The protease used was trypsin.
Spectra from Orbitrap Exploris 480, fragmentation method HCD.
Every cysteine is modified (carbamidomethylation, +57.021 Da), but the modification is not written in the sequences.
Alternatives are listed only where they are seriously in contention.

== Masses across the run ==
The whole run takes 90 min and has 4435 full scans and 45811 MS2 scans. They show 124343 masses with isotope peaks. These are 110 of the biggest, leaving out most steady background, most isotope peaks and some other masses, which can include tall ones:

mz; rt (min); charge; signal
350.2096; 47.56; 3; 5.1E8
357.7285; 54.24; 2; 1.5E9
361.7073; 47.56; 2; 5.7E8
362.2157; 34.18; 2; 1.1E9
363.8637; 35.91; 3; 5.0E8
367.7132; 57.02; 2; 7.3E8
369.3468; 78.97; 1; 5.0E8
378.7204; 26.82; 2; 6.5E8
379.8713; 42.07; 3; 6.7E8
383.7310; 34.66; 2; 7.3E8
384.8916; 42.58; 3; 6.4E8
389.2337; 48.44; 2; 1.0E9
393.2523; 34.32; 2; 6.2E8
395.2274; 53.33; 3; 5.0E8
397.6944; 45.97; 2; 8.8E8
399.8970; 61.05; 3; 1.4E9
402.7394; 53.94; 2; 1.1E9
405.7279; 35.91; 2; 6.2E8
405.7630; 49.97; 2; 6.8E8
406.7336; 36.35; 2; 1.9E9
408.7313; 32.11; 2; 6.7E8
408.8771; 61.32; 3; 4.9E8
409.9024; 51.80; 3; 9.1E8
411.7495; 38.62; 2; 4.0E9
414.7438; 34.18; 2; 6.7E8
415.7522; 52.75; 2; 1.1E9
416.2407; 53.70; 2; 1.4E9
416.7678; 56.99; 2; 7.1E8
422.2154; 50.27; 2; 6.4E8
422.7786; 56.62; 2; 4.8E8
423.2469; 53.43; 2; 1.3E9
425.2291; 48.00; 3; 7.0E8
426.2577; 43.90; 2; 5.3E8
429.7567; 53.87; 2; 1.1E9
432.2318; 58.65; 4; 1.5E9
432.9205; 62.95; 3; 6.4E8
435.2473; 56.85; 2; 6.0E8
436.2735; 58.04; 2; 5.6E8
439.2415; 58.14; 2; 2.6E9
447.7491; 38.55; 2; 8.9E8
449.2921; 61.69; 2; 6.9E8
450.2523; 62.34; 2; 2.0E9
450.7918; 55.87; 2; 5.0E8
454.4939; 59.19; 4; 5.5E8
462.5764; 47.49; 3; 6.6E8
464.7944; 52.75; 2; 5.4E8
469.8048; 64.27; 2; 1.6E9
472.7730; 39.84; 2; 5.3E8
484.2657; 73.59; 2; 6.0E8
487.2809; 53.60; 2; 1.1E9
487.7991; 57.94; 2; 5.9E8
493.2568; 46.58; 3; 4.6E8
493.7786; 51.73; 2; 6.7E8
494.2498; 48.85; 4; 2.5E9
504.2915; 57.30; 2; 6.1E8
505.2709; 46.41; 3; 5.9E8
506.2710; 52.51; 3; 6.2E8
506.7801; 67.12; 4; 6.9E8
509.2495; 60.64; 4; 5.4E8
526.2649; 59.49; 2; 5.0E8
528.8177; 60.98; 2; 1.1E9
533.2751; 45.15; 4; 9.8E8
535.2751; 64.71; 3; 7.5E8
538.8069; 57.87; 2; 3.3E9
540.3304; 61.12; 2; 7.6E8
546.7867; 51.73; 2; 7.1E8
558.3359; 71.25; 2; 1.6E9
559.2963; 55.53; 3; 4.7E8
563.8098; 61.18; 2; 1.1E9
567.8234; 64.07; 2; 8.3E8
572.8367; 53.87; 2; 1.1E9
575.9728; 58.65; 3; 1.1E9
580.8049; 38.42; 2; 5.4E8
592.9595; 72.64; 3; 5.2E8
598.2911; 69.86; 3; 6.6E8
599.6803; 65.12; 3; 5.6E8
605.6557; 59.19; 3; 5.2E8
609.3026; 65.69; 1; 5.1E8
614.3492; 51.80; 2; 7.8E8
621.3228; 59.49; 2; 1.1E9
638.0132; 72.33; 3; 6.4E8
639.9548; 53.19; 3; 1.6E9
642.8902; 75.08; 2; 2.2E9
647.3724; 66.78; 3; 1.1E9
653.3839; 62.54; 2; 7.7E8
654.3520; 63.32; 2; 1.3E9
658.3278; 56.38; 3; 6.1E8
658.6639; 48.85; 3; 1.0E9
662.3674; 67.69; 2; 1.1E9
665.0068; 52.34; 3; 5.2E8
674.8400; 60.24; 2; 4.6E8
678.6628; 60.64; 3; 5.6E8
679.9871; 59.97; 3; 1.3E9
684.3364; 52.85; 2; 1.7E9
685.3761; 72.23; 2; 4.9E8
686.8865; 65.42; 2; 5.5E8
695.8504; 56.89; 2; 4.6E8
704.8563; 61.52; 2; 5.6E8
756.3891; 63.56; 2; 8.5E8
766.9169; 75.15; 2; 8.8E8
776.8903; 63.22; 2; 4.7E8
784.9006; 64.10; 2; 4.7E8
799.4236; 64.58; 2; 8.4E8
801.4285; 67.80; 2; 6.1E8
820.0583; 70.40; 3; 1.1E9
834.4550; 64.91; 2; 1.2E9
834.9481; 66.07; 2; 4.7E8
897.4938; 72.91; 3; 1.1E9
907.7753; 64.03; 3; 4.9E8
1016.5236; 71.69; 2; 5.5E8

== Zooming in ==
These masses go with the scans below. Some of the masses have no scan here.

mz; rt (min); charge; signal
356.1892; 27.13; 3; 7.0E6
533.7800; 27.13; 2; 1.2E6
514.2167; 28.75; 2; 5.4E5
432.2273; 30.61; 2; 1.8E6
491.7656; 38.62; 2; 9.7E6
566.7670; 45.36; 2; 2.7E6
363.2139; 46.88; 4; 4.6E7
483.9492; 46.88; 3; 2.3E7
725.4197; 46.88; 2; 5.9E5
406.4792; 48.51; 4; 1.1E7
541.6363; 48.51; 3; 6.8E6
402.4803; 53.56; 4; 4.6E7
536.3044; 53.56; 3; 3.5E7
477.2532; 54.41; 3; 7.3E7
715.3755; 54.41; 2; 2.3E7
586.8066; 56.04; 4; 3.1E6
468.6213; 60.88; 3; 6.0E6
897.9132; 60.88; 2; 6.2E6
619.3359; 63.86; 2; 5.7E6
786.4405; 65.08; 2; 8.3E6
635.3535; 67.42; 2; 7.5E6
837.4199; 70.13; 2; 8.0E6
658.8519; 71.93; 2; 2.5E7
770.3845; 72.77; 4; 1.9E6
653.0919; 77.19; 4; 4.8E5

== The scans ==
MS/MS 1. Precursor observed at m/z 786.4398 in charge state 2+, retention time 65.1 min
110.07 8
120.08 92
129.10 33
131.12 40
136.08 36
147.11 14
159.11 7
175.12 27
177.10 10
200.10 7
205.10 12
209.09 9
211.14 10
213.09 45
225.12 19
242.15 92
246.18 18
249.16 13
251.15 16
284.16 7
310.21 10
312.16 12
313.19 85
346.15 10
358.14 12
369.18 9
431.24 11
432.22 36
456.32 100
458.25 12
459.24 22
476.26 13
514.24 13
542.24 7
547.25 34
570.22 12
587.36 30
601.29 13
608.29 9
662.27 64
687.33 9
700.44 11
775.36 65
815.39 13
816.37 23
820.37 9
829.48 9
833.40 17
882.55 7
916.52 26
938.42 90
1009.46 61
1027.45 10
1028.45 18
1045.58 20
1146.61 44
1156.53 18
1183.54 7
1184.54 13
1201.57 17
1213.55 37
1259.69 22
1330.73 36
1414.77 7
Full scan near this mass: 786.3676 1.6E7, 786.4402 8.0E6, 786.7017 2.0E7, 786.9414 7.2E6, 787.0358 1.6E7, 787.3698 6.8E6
Leading candidate: IQALTESEIMPIVK
Match confidence: 0.99
Fragment ions:
y1: 147.11
y2: 246.18
y4: 456.32
y5: 587.36
y6: 700.44
y7: 829.48
y8: 916.52
y10: 1146.61
y11: 1259.69
y12: 1330.73
b2: 242.15
b3: 313.19
y1-H2O: 129.10
b2-NH3: 225.12
int(PIV): 310.21
Probable second peptide in the scan: QPHLPMEPDVGFAYIDDQER/3 at m/z 786.37, with y1 175.12, y3 432.22, b4 476.26, y4 547.25, y5 662.27, y6 775.36, b7 833.40, y7 938.42, y8 1009.46, y9 1156.53, b11 1201.57, y10 1213.55

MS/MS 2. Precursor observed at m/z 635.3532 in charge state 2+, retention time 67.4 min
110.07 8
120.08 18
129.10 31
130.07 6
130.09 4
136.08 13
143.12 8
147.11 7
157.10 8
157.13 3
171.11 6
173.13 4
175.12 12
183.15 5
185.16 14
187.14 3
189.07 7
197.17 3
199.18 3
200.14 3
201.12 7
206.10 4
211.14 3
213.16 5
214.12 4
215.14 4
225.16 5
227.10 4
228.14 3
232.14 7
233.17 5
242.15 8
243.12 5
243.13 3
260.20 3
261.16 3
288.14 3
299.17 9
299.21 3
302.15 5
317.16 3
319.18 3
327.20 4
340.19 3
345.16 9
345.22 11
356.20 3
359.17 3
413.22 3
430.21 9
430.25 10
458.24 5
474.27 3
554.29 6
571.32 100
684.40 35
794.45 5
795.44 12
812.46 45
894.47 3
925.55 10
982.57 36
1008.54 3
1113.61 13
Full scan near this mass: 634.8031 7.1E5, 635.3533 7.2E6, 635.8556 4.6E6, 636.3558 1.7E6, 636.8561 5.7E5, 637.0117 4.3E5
Leading candidate: GVMGLQIPEIGR
Match confidence: 0.99
Fragment ions:
y1: 175.12
y2: 232.14
y3: 345.22
y4: 474.27
y5: 571.32
y6: 684.40
y7: 812.46
y8: 925.55
y9: 982.57
y10: 1113.61
b2: 157.10
b3: 288.14
b4: 345.16
b5: 458.24
y5-NH3: 554.29
y7-H2O: 794.45
y7-NH3: 795.44
a2: 129.10
a4: 317.16
a5: 430.25
int(GL-CO): 143.12
int(GL): 171.11
int(IP-CO): 183.15
int(MG): 189.07
int(IP): 211.14
int(EI-CO): 215.14
int(PE): 227.10
int(LQ): 242.15
int(EI): 243.13
int(GLQ): 299.17
int(MGL): 302.15
int(IPE): 340.19
int(MGLQ): 430.21

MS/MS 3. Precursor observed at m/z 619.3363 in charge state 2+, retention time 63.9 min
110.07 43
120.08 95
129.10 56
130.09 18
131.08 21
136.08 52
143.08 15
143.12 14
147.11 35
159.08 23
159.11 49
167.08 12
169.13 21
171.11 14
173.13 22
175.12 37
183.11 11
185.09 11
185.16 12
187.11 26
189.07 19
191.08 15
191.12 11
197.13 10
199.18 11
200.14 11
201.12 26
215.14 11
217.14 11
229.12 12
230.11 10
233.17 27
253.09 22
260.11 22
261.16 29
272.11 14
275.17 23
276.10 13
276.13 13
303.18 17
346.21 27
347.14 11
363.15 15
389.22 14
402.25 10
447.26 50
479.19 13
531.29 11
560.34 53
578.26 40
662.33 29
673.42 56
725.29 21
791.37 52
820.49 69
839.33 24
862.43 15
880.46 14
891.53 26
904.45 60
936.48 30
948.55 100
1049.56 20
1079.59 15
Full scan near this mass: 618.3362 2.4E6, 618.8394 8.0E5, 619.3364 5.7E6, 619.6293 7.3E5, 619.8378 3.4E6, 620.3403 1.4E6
Leading candidate: ASMGAFLLTAGAK
Match confidence: 0.99
Fragment ions:
y1: 147.11
y3: 275.17
y4: 346.21
y5: 447.26
y6: 560.34
y7: 673.42
y8: 820.49
y9: 891.53
y10: 948.55
y11: 1079.59
b2: 159.08
b4: 347.14
y1-H2O: 129.10
y1-NH3: 130.09
y2-H2O: 200.14
y2-NH3: 201.12
y11-H2O²⁺: 531.29
b3-H2O: 272.11
a2: 131.08
int(TAG): 230.11
int(MGA): 260.11
int(SMG): 276.10
int(GAF): 276.13
int(GAFL): 389.22
Imm-F: 120.08

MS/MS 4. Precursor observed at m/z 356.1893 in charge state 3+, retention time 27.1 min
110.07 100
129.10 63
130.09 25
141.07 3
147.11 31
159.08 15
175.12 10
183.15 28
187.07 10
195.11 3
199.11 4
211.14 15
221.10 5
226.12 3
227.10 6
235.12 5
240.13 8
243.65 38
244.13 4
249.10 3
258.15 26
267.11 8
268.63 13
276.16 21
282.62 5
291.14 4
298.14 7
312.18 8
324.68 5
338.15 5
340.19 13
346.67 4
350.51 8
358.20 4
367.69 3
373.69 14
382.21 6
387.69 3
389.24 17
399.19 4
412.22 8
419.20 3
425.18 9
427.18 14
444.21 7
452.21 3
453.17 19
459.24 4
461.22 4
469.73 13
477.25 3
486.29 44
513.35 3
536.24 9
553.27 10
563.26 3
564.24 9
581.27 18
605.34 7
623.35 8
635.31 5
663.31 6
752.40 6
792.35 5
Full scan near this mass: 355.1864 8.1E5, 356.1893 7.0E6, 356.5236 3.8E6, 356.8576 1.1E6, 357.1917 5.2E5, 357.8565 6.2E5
Leading candidate: KDAEHPIEK
Match confidence: 0.99
Fragment ions:
y1: 147.11
y2: 276.16
y3: 389.24
y4: 486.29
y4²⁺: 243.65
y5: 623.35
y5²⁺: 312.18
y6: 752.40
y7²⁺: 412.22
y8²⁺: 469.73
b2: 244.13
b4: 444.21
b5: 581.27
b5²⁺: 291.14
y1-H2O: 129.10
y1-NH3: 130.09
y2-H2O: 258.15
y5-H2O: 605.34
y6-H2O²⁺: 367.69
y8-NH3²⁺: 461.22
b2-H2O: 226.12
b2-NH3: 227.10
b3-NH3: 298.14
b4-NH3: 427.18
b5-H2O: 563.26
b5-NH3: 564.24
b5-NH3²⁺: 282.62
b7-NH3²⁺: 387.69
b8-NH3²⁺: 452.21
a5: 553.27
p-NH3³⁺: 350.51
int(DA-CO): 159.08
int(PI-CO): 183.15
int(DA): 187.07
int(PI): 211.14
int(HP): 235.12
int(EH-H2O): 249.10
int(EH): 267.11
int(AEH): 338.15
int(PIE): 340.19
int(DAEH): 453.17
int(EHPI): 477.25
Imm-H: 110.07

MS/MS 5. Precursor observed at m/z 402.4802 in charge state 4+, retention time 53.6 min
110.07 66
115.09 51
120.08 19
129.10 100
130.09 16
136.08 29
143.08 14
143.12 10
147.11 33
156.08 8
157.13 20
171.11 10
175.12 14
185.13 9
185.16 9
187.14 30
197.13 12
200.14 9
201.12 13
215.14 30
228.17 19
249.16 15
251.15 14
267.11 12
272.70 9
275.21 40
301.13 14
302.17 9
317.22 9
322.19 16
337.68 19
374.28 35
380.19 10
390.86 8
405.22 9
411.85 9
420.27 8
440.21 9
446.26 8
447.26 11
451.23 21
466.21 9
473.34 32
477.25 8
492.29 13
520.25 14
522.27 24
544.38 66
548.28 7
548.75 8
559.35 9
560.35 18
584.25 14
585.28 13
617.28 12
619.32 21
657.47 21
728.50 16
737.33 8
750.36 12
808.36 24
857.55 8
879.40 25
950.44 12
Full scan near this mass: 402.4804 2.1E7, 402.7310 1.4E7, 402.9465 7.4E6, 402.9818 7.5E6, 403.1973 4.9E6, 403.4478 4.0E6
Leading candidate: AALHEPMEALAVVKK
Match confidence: 0.99
Fragment ions:
y1: 147.11
y2: 275.21
y3: 374.28
y4: 473.34
y5: 544.38
y5²⁺: 272.70
y6: 657.47
y7: 728.50
y8: 857.55
b2: 143.08
b5: 522.27
b6: 619.32
b7: 750.36
b8: 879.40
b8²⁺: 440.21
b9: 950.44
y1-H2O: 129.10
y1-NH3: 130.09
y8-H2O²⁺: 420.27
a2: 115.09
a3: 228.17
int(AV-CO): 143.12
int(AL-CO): 157.13
int(AV): 171.11
int(AL): 185.13
int(LH): 251.15
int(HE): 267.11
int(ALH): 322.19
int(LHE): 380.19
int(ALHE): 451.23
int(LHEP): 477.25
Imm-H: 110.07

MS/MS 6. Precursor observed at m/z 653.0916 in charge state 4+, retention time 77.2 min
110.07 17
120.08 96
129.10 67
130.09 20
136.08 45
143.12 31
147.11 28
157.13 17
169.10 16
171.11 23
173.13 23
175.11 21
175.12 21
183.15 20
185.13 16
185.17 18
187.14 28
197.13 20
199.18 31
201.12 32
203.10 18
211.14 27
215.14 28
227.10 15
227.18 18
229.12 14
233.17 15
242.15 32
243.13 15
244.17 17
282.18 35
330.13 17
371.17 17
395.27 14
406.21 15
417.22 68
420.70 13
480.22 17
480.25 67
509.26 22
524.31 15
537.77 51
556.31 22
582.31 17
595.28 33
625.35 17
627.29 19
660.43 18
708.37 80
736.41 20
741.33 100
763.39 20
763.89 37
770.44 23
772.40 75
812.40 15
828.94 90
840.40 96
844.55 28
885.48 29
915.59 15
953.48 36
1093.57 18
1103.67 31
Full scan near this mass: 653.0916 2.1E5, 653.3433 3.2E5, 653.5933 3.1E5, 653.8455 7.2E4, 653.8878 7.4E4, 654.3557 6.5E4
Leading candidate: AHGDVFNVLLQLLDDGRLTDGQGR
Match confidence: 0.99
Fragment ions:
y1: 175.12
y4: 417.22
y9²⁺: 480.25
y10²⁺: 537.77
y11²⁺: 595.28
y13²⁺: 708.37
y14²⁺: 772.40
y15²⁺: 828.94
y16²⁺: 885.48
b5: 480.22
b6: 627.29
b7: 741.33
b7²⁺: 371.17
b8: 840.40
b8²⁺: 420.70
b9: 953.48
y14-H2O²⁺: 763.39
y14-NH3²⁺: 763.89
a8: 812.40
int(LT-CO): 187.14
int(LT-H2O): 197.13
int(LL-CO): 199.18
int(LD-CO): 201.12
int(LT): 215.14
int(LL): 227.18
int(LD): 229.12
int(LQ): 242.15
Imm-H: 110.07
Imm-F: 120.08

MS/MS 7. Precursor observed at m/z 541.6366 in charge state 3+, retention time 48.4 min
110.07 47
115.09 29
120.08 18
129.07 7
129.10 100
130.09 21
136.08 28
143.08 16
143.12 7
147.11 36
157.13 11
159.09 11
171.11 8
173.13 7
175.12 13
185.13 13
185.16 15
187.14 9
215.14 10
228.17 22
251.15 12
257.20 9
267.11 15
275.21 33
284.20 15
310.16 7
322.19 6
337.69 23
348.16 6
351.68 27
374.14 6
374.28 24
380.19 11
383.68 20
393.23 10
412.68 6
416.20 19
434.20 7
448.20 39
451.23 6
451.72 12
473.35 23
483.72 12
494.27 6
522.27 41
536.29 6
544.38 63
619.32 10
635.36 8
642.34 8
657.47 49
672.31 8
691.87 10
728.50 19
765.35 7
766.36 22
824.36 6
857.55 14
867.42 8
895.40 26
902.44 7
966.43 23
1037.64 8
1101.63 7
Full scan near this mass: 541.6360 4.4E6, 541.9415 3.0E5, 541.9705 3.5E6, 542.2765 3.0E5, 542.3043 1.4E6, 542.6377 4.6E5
Against scan 5, the neutral mass is about 16.00 Da heavier. Recurring here: scan 5's y1, y2, y3, y4, y5, y6, y7 and y8. Shifted by that mass, divided by the ion's charge: that scan's b7 to 766.36, b8 to 895.40, b8²⁺ to 448.20, b9 to 966.43.
Leading candidate: AALHEPM(+15.99)EALAVVKK
Match confidence: 0.99
Fragment ions:
y1: 147.11
y2: 275.21
y3: 374.28
y4: 473.35
y5: 544.38
y6: 657.47
y7: 728.50
y8: 857.55
y10: 1101.63
b2: 143.08
b4: 393.23
b5: 522.27
b6: 619.32
b6²⁺: 310.16
b7: 766.36
b7²⁺: 383.68
b8: 895.40
b8²⁺: 448.20
b9: 966.43
b9²⁺: 483.72
y1-H2O: 129.10
y1-NH3: 130.09
y2-H2O: 257.20
y10-CH4SO: 1037.64
b9-CH4SO: 902.44
a2: 115.09
a3: 228.17
a5: 494.27
int(AV-CO): 143.12
int(AL-CO): 157.13
int(AV): 171.11
int(AL): 185.13
int(LH): 251.15
int(HE): 267.11
int(LAV): 284.20
int(ALH): 322.19
int(EPM(+15.99)): 374.14
int(LHE): 380.19
int(ALHE): 451.23
Imm-H: 110.07

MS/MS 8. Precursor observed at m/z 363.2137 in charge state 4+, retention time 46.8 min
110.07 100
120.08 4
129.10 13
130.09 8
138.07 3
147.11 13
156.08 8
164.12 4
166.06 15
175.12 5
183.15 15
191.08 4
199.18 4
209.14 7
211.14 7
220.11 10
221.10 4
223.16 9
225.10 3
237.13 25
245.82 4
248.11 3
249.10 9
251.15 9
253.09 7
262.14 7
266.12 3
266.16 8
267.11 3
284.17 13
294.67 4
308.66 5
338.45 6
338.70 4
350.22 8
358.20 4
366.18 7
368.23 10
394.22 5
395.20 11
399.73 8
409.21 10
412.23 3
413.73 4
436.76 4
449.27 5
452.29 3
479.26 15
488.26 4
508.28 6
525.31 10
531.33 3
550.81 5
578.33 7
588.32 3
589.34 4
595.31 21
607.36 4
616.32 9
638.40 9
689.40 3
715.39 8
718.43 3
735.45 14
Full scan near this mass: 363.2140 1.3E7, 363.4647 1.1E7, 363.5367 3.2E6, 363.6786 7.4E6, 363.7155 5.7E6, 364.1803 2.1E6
Leading candidate: VHILDHPLIQHK
Match confidence: 0.99
Fragment ions:
y1: 147.11
y2: 284.17
y3: 412.23
y4: 525.31
y5: 638.40
y6: 735.45
y6²⁺: 368.23
y6³⁺: 245.82
y7²⁺: 436.76
y9²⁺: 550.81
y10²⁺: 607.36
y11⁴⁺: 338.45
b2: 237.13
b3: 350.22
b5: 578.33
b6: 715.39
b6²⁺: 358.20
y1-H2O: 129.10
y1-NH3: 130.09
y2-H2O: 266.16
y3-H2O: 394.22
y3-NH3: 395.20
y6-NH3: 718.43
a2: 209.14
int(PL-CO): 183.15
int(PL): 211.14
int(HI-CO): 223.16
int(DH-CO): 225.10
int(HI): 251.15
int(DH): 253.09
int(QH): 266.12
int(LDH): 366.18
int(PLIQ): 452.29
int(HILD): 479.26
int(PLIQH): 589.34
Imm-H: 110.07
y11⁴⁺ M+1: 338.70

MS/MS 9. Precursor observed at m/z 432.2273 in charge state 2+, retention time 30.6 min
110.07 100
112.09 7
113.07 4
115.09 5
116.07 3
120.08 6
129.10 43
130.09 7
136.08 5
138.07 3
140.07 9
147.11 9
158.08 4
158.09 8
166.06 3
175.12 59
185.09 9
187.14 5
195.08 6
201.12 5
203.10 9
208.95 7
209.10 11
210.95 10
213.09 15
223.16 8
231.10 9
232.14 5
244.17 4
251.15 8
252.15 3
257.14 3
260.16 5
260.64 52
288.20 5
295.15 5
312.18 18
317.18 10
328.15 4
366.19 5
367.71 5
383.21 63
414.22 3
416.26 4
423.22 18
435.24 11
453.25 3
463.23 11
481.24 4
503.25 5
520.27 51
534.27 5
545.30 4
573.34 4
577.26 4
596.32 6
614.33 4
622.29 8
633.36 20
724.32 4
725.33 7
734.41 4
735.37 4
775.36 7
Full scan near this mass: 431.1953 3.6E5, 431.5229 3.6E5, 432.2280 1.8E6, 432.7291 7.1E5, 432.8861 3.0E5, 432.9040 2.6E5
Leading candidate: ETLHAHR
Match confidence: 0.99
Fragment ions:
y1: 175.12
y2: 312.18
y3: 383.21
y4: 520.27
y4²⁺: 260.64
y5: 633.36
y5²⁺: 317.18
y6: 734.41
y6²⁺: 367.71
b2: 231.10
b4: 481.24
y1-NH3: 158.09
y2-NH3: 295.15
y3-NH3: 366.19
y4-NH3: 503.25
b2-H2O: 213.09
b4-H2O: 463.23
b5-H2O: 534.27
a2: 203.10
a4: 453.25
p-H2O²⁺: 423.22
int(HA): 209.10
int(LH-CO): 223.16
int(LH): 251.15
Imm-H: 110.07
Imm-R-NH3: 112.09

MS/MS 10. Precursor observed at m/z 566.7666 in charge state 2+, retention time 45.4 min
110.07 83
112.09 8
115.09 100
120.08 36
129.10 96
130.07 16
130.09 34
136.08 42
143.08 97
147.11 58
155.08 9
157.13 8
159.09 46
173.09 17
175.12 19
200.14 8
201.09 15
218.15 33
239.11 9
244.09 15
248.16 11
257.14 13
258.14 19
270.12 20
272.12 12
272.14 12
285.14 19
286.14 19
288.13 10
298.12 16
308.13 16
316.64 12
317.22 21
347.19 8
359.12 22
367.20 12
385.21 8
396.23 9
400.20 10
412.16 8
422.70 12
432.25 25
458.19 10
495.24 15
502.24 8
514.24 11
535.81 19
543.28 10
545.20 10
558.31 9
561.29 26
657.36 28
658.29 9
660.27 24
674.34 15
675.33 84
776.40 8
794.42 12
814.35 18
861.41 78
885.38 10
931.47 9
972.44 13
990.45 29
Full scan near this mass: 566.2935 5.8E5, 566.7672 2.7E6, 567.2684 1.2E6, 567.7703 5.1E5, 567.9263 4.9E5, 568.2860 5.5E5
Leading candidate: AAEWNEDVAK
Match confidence: 0.99
Fragment ions:
y1: 147.11
y2: 218.15
y3: 317.22
y4: 432.25
y5: 561.29
y6: 675.33
y7: 861.41
y8: 990.45
b2: 143.08
b3: 272.12
y1-H2O: 129.10
y1-NH3: 130.09
y2-H2O: 200.14
y5-H2O: 543.28
y7-NH3²⁺: 422.70
y8-H2O: 972.44
a2: 115.09
int(AE-CO): 173.09
int(AE): 201.09
int(NE): 244.09
int(DVA): 286.14
int(NED): 359.12
int(NEDV): 458.19
int(WNED): 545.20
Imm-W: 159.09

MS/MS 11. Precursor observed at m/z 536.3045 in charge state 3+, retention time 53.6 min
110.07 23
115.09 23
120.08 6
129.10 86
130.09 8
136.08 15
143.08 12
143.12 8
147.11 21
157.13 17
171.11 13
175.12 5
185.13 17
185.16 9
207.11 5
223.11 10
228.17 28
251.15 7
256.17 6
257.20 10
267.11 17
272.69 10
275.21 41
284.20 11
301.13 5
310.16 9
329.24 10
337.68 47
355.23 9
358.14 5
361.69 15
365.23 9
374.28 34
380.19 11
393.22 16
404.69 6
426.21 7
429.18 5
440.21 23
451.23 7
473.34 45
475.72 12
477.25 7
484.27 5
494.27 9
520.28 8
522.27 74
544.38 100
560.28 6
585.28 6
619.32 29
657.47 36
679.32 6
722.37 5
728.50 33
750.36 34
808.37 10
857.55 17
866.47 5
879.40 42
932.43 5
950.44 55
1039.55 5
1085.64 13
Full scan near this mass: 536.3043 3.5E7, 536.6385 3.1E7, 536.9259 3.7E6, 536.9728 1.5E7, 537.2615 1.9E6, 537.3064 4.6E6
The same neutral mass as scan 5, in a different charge state and at about the same time. The peaks in common include scan 5's y2, y3, y4, y5, y5²⁺, y6, y7 and y8.
Leading candidate: AALHEPMEALAVVKK
Match confidence: 0.99
Fragment ions:
y1: 147.11
y2: 275.21
y3: 374.28
y4: 473.34
y5: 544.38
y5²⁺: 272.69
y6: 657.47
y6²⁺: 329.24
y7: 728.50
y8: 857.55
y10: 1085.64
b2: 143.08
b3: 256.17
b4: 393.22
b5: 522.27
b6: 619.32
b6²⁺: 310.16
b7: 750.36
b8: 879.40
b8²⁺: 440.21
b9: 950.44
b9²⁺: 475.72
y1-H2O: 129.10
y1-NH3: 130.09
y2-H2O: 257.20
b9-H2O: 932.43
a2: 115.09
a3: 228.17
a4: 365.23
a5: 494.27
a7: 722.37
int(AV-CO): 143.12
int(AL-CO): 157.13
int(AV): 171.11
int(AL): 185.13
int(LH): 251.15
int(HE): 267.11
int(LAV): 284.20
int(ALAV): 355.23
int(EPM): 358.14
int(LHE): 380.19
int(PMEA): 429.18
int(ALHE): 451.23
int(LHEP): 477.25
Imm-H: 110.07

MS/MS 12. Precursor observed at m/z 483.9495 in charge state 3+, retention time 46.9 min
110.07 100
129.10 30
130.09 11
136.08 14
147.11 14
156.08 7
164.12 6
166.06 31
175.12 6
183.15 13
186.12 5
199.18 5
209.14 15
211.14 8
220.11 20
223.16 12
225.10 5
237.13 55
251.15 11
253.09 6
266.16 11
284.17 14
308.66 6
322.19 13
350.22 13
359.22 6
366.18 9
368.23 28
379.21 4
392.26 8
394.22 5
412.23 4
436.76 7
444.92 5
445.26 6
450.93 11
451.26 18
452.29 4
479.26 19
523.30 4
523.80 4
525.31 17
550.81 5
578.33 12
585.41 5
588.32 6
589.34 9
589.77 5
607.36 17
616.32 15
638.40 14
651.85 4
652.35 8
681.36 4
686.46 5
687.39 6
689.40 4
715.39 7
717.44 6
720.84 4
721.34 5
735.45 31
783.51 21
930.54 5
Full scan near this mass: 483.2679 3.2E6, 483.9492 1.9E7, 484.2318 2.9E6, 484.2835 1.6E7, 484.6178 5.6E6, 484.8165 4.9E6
Same neutral mass as scan 8, in a different charge state and at about the same time. Shared peaks include that scan's y3, y4, y5, y6, y6²⁺, y7²⁺, y9²⁺ and y10²⁺.
Leading candidate: VHILDHPLIQHK
Match confidence: 0.99
Fragment ions:
y1: 147.11
y2: 284.17
y3: 412.23
y4: 525.31
y5: 638.40
y6: 735.45
y6²⁺: 368.23
y7²⁺: 436.76
y9²⁺: 550.81
y10²⁺: 607.36
y11³⁺: 450.93
b2: 237.13
b3: 350.22
b5: 578.33
b6: 715.39
y1-H2O: 129.10
y1-NH3: 130.09
y2-H2O: 266.16
y3-H2O: 394.22
a2: 209.14
a6: 687.39
int(PL-CO): 183.15
int(PL): 211.14
int(HI-CO): 223.16
int(DH-CO): 225.10
int(HI): 251.15
int(DH): 253.09
int(LDH): 366.18
int(IQH): 379.21
int(PLIQ): 452.29
int(HILD): 479.26
int(PLIQH): 589.34
Imm-H: 110.07

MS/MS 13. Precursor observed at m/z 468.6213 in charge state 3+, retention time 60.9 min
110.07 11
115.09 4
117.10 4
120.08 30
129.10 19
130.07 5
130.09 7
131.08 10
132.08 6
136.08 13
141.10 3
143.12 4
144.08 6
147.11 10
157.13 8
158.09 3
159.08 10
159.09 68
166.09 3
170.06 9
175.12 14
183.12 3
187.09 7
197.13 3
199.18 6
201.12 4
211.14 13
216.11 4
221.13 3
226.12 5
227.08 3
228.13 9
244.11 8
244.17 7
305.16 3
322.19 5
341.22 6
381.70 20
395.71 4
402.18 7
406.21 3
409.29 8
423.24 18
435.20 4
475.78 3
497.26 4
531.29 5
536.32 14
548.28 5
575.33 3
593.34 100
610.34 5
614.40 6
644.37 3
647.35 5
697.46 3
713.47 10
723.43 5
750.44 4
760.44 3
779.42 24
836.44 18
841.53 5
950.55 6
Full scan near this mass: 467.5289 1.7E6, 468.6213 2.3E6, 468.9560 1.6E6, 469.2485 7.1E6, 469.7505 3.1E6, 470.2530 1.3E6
Leading candidate: VQLIGGIILHQGR
Match confidence: 0.90
Fragment ions:
y1: 175.12
y4: 497.26
y5: 610.34
y6: 723.43
y9: 950.55
y9²⁺: 475.78
b2: 228.13
b3: 341.22
y1-NH3: 158.09
y12-NH3²⁺: 644.37
Imm-H: 110.07
Probable second peptide in the scan: TGWGITFR/2 at m/z 469.25, with b2 159.08, y2 322.19, b4 402.18, y3 423.24, y4 536.32, y5 593.34, y6 779.42, y7 836.44

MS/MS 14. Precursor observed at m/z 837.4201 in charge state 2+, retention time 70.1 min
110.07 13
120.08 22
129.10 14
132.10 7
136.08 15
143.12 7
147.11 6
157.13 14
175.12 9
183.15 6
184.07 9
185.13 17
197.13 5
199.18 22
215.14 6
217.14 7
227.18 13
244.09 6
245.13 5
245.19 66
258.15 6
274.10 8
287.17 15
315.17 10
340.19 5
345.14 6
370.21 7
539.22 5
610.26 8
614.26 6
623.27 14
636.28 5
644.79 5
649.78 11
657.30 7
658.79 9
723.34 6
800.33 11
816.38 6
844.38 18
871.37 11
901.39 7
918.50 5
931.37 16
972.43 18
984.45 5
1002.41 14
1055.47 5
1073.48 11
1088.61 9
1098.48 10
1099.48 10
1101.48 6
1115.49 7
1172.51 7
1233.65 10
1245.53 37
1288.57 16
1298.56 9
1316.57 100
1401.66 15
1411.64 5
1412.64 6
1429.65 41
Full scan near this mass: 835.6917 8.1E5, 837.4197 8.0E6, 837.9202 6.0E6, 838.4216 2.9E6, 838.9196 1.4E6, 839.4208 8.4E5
Leading candidate: no peptide assigned

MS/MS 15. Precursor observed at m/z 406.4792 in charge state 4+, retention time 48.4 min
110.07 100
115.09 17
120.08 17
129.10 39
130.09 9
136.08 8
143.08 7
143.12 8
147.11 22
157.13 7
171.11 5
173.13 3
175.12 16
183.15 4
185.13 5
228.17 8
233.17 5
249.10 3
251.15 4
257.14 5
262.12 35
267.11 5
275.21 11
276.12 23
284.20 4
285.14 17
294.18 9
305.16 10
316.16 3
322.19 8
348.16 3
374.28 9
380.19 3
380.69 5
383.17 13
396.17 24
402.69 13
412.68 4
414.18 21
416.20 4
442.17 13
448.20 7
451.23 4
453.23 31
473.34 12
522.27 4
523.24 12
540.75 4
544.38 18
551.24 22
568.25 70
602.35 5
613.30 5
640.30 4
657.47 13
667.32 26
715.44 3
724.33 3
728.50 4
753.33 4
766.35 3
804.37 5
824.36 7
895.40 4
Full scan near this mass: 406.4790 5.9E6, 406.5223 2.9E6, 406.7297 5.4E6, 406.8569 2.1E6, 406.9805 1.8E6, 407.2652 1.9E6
Same neutral mass as scan 7, at another charge and at about the same time. The peaks in common include scan 7's b8²⁺, y1, y2, y3, y4, y5, y6 and y7.
Leading candidate: AALHEPM(+15.99)EALAVVKK
Match confidence: 0.99
Fragment ions:
y1: 147.11
y2: 275.21
y3: 374.28
y4: 473.34
y5: 544.38
y6: 657.47
y7: 728.50
b2: 143.08
b5: 522.27
b7: 766.35
b8: 895.40
b8²⁺: 448.20
y1-H2O: 129.10
y1-NH3: 130.09
a2: 115.09
a3: 228.17
int(LAV): 284.20
int(ALH): 322.19
int(LHE): 380.19
int(ALHE): 451.23
Imm-H: 110.07

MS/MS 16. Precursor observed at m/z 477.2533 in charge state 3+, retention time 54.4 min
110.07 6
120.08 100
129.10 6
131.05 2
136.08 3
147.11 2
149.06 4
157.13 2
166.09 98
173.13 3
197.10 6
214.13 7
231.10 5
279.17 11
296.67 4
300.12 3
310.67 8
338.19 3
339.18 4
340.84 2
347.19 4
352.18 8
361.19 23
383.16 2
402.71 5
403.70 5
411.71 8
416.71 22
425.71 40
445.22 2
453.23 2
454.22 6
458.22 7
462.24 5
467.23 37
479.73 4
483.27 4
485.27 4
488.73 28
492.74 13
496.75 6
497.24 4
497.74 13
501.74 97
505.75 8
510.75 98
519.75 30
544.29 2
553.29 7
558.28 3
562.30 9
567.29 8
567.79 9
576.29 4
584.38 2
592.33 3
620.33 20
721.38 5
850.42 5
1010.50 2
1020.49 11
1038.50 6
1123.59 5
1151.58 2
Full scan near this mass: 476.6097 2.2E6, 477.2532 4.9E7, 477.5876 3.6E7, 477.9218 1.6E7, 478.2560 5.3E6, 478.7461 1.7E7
Leading candidate: GRPATHTETSILF
Match confidence: 0.99
Fragment ions:
y1: 166.09
y2: 279.17
b2: 214.13
b5: 483.27
b6: 620.33
b6²⁺: 310.67
b7: 721.38
b7²⁺: 361.19
b8: 850.42
b8²⁺: 425.71
b10: 1038.50
b10²⁺: 519.75
b11: 1151.58
b11²⁺: 576.29
b2-NH3: 197.10
b7-H2O²⁺: 352.18
b8-H2O²⁺: 416.71
b9-H2O²⁺: 467.23
b10-H2O: 1020.49
b10-H2O²⁺: 510.75
b11-H2O²⁺: 567.29
a6: 592.33
a10: 1010.50
a11: 1123.59
int(TE): 231.10
Imm-H: 110.07
Imm-F: 120.08
b11-H2O²⁺ M+1: 567.79

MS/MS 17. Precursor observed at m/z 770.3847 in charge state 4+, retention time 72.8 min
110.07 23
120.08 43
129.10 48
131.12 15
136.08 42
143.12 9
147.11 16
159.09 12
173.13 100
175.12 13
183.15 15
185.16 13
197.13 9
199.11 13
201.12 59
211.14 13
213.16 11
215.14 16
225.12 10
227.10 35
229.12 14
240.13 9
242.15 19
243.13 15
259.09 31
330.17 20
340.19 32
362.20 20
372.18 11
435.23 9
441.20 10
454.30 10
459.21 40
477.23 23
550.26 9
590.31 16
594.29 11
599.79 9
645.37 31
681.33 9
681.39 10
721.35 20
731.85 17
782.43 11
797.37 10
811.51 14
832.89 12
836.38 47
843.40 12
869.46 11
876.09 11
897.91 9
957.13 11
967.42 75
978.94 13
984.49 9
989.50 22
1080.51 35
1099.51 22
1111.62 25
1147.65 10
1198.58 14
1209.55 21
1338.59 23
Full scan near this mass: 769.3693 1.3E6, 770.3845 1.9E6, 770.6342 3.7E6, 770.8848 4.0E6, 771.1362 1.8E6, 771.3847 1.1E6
Leading candidate: LPEIVELAEKYEAMTYVDDSHGSGVLGR
Match confidence: 0.99
Fragment ions:
y1: 175.12
y7: 645.37
y8: 782.43
y9: 869.46
y9²⁺: 435.23
y10: 984.49
y11: 1099.51
y11²⁺: 550.26
y12: 1198.58
y12²⁺: 599.79
y13²⁺: 681.33
y14²⁺: 731.85
y15²⁺: 797.37
y16²⁺: 832.89
y18²⁺: 978.94
y24³⁺: 876.09
b2: 211.14
b3: 340.19
b6: 681.39
a2: 183.15
Imm-H: 110.07
Imm-Y: 136.08

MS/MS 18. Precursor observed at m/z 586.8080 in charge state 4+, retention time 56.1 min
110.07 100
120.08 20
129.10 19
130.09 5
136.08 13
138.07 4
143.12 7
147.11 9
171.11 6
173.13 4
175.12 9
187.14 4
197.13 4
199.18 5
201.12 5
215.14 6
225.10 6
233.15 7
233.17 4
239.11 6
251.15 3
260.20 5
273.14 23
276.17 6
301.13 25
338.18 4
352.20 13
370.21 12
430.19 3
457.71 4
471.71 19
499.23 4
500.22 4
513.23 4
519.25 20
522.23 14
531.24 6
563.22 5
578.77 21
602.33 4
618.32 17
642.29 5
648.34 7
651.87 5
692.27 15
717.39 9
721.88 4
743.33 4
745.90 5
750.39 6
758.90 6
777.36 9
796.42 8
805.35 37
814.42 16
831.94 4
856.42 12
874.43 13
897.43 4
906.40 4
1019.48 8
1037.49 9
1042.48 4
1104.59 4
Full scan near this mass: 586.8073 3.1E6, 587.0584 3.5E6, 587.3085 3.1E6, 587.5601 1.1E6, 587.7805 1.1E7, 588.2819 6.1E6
Leading candidate: KMGGLSPEERPIFGQVVNETR
Match confidence: 0.90
Fragment ions:
y1: 175.12
y2: 276.17
y4: 519.25
y5: 618.32
y6: 717.39
b12²⁺: 648.34
b13²⁺: 721.88
b14²⁺: 750.39
b15²⁺: 814.42
Imm-F: 120.08

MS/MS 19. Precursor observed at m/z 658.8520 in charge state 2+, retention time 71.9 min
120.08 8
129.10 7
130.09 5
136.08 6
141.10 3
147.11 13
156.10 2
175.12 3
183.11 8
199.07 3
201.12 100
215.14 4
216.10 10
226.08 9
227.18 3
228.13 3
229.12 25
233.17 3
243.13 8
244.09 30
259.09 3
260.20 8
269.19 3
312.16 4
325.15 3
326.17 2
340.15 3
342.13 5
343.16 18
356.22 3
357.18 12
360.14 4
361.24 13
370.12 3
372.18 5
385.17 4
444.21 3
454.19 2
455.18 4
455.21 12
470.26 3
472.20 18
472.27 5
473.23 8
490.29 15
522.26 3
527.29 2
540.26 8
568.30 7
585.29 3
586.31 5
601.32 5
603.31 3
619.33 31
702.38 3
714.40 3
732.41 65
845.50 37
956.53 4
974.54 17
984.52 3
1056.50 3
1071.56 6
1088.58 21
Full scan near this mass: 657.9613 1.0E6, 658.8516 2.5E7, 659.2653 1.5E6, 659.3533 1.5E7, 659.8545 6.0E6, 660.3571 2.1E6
Leading candidate: DLNEIIEETIK
Match confidence: 0.99
Fragment ions:
y1: 147.11
y2: 260.20
y3: 361.24
y4: 490.29
y5: 619.33
y6: 732.41
y7: 845.50
y8: 974.54
y9: 1088.58
b2: 229.12
b3: 343.16
b4: 472.20
b5: 585.29
y1-H2O: 129.10
y1-NH3: 130.09
y4-H2O: 472.27
y5-H2O: 601.32
y6-H2O: 714.40
y8-H2O: 956.53
y9-NH3: 1071.56
b3-H2O: 325.15
b4-H2O: 454.19
b4-NH3: 455.18
a2: 201.12
a4: 444.21
int(TI): 215.14
int(NE-CO): 216.10
int(NE-H2O): 226.08
int(II): 227.18
int(LN): 228.13
int(EI): 243.13
int(NE): 244.09
int(EE): 259.09
int(EET-H2O): 342.13
int(EII): 356.22
int(LNE): 357.18
int(EET): 360.14
int(IEE): 372.18
int(LNEI): 470.26
int(IEET): 473.23

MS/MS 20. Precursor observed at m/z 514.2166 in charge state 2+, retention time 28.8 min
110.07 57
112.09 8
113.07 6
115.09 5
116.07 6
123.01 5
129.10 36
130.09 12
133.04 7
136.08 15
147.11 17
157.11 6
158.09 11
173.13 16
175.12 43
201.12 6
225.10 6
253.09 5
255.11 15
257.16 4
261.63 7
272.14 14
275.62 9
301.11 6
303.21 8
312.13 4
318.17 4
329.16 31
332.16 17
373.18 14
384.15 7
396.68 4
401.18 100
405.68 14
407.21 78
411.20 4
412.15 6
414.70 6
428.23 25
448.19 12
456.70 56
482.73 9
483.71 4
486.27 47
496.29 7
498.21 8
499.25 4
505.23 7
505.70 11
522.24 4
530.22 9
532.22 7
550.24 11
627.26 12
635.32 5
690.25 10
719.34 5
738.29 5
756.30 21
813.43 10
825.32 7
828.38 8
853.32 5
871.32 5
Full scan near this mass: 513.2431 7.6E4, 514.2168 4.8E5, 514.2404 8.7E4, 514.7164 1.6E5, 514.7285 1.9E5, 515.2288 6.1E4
Leading candidate: DREECYR
Match confidence: 0.99
Fragment ions:
y1: 175.12
y3: 498.21
y4: 627.26
y5: 756.30
y6²⁺: 456.70
b2: 272.14
b3: 401.18
b4: 530.22
b5: 690.25
b6: 853.32
y1-H2O: 157.11
y1-NH3: 158.09
y5-H2O: 738.29
y6-NH3²⁺: 448.19
b2-NH3: 255.11
b3-NH3: 384.15
a3: 373.18
a6: 825.32
p-NH3²⁺: 505.70
Imm-R-NH3: 112.09
Imm-C(cam): 133.04
Imm-Y: 136.08

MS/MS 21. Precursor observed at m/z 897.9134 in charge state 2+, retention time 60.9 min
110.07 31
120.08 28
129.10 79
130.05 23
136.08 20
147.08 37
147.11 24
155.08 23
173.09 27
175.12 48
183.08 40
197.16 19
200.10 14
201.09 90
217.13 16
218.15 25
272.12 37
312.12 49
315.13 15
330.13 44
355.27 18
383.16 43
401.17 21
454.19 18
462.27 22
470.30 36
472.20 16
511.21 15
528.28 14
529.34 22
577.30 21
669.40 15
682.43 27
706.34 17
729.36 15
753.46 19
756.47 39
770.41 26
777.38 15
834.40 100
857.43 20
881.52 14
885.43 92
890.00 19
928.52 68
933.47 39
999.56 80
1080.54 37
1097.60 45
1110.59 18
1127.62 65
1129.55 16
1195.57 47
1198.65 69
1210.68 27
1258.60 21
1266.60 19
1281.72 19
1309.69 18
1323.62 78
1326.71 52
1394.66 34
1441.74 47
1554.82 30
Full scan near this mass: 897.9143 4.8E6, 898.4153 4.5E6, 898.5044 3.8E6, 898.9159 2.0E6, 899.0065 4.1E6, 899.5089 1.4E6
Leading candidate: EAEAAGADFVGAEDMIAK
Match confidence: 0.99
Fragment ions:
y1: 147.11
y2: 218.15
y4: 462.27
y5: 577.30
y6: 706.34
y7: 777.38
y8: 834.40
y9: 933.47
y10: 1080.54
y11: 1195.57
y12: 1266.60
y13: 1323.62
y14: 1394.66
b2: 201.09
b3: 330.13
b4: 401.17
b5: 472.20
y1-H2O: 129.10
b2-H2O: 183.08
b3-H2O: 312.12
b4-H2O: 383.16
b5-H2O: 454.19
b6-H2O: 511.21
a2: 173.09
int(AAG): 200.10
int(AEA): 272.12
int(AGAD): 315.13
Imm-F: 120.08
Probable second peptide in the scan: KLLDQAQAGDNIGALLR/2 at m/z 898.50, with y1 175.12, b3 355.27, b4 470.30, y5 529.34, b6 669.40, y7 756.47, y9 928.52, y10 999.56, y11 1127.62, y12 1198.65, y13 1326.71, y14 1441.74, y15 1554.82

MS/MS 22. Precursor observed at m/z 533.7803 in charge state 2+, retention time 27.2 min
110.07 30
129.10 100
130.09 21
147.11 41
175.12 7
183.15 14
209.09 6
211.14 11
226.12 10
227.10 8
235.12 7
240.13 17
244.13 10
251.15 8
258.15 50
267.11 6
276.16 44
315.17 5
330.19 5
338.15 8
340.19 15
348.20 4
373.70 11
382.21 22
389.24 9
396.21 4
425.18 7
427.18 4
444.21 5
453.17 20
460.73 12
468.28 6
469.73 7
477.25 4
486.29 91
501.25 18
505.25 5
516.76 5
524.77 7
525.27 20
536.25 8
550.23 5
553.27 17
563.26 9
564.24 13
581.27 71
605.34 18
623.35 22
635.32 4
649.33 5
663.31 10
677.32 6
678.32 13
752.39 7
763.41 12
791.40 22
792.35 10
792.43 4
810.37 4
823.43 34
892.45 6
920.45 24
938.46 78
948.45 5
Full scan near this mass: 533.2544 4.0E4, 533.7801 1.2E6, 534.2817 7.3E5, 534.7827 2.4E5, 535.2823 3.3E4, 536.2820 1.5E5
Same neutral mass as scan 4, at another charge and at about the same time. Recurring here: scan 4's b5, y1, y2, y3, y4, y5, y6 and y8²⁺.
Leading candidate: KDAEHPIEK
Match confidence: 0.99
Fragment ions:
y1: 147.11
y2: 276.16
y3: 389.24
y4: 486.29
y5: 623.35
y6: 752.39
y7: 823.43
y8: 938.46
y8²⁺: 469.73
b2: 244.13
b3: 315.17
b4: 444.21
b5: 581.27
b6: 678.32
b7: 791.40
b7²⁺: 396.21
b8: 920.45
b8²⁺: 460.73
y1-H2O: 129.10
y1-NH3: 130.09
y2-H2O: 258.15
y4-H2O: 468.28
y5-H2O: 605.34
b2-H2O: 226.12
b2-NH3: 227.10
b4-NH3: 427.18
b5-H2O: 563.26
b5-NH3: 564.24
a5: 553.27
a7: 763.41
a8: 892.45
p-H2O²⁺: 524.77
p-NH3²⁺: 525.27
int(PI-CO): 183.15
int(PI): 211.14
int(HP): 235.12
int(EH): 267.11
int(AEH): 338.15
int(PIE): 340.19
int(HPI): 348.20
int(DAEH): 453.17
int(EHPI): 477.25
Imm-H: 110.07

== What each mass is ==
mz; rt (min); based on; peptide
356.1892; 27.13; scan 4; KDAEHPIEK
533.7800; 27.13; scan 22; KDAEHPIEK
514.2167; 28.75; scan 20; DREECYR
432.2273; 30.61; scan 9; ETLHAHR
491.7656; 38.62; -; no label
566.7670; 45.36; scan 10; AAEWNEDVAK
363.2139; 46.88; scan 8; VHILDHPLIQHK
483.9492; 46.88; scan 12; VHILDHPLIQHK
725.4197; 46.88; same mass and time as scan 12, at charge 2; VHILDHPLIQHK
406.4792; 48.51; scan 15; AALHEPM(+15.99)EALAVVKK
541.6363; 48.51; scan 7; AALHEPM(+15.99)EALAVVKK
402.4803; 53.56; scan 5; AALHEPMEALAVVKK
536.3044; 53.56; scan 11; AALHEPMEALAVVKK
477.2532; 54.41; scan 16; GRPATHTETSILF
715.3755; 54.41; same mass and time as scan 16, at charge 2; GRPATHTETSILF
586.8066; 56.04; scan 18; KMGGLSPEERPIFGQVVNETR
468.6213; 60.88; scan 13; VQLIGGIILHQGR
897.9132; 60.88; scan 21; EAEAAGADFVGAEDMIAK
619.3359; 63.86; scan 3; ASMGAFLLTAGAK
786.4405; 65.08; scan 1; IQALTESEIMPIVK
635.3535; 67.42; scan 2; GVMGLQIPEIGR
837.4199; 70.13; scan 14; no label
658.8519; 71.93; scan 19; DLNEIIEETIK
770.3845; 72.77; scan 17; LPEIVELAEKYEAMTYVDDSHGSGVLGR
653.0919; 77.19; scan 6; AHGDVFNVLLQLLDDGRLTDGQGR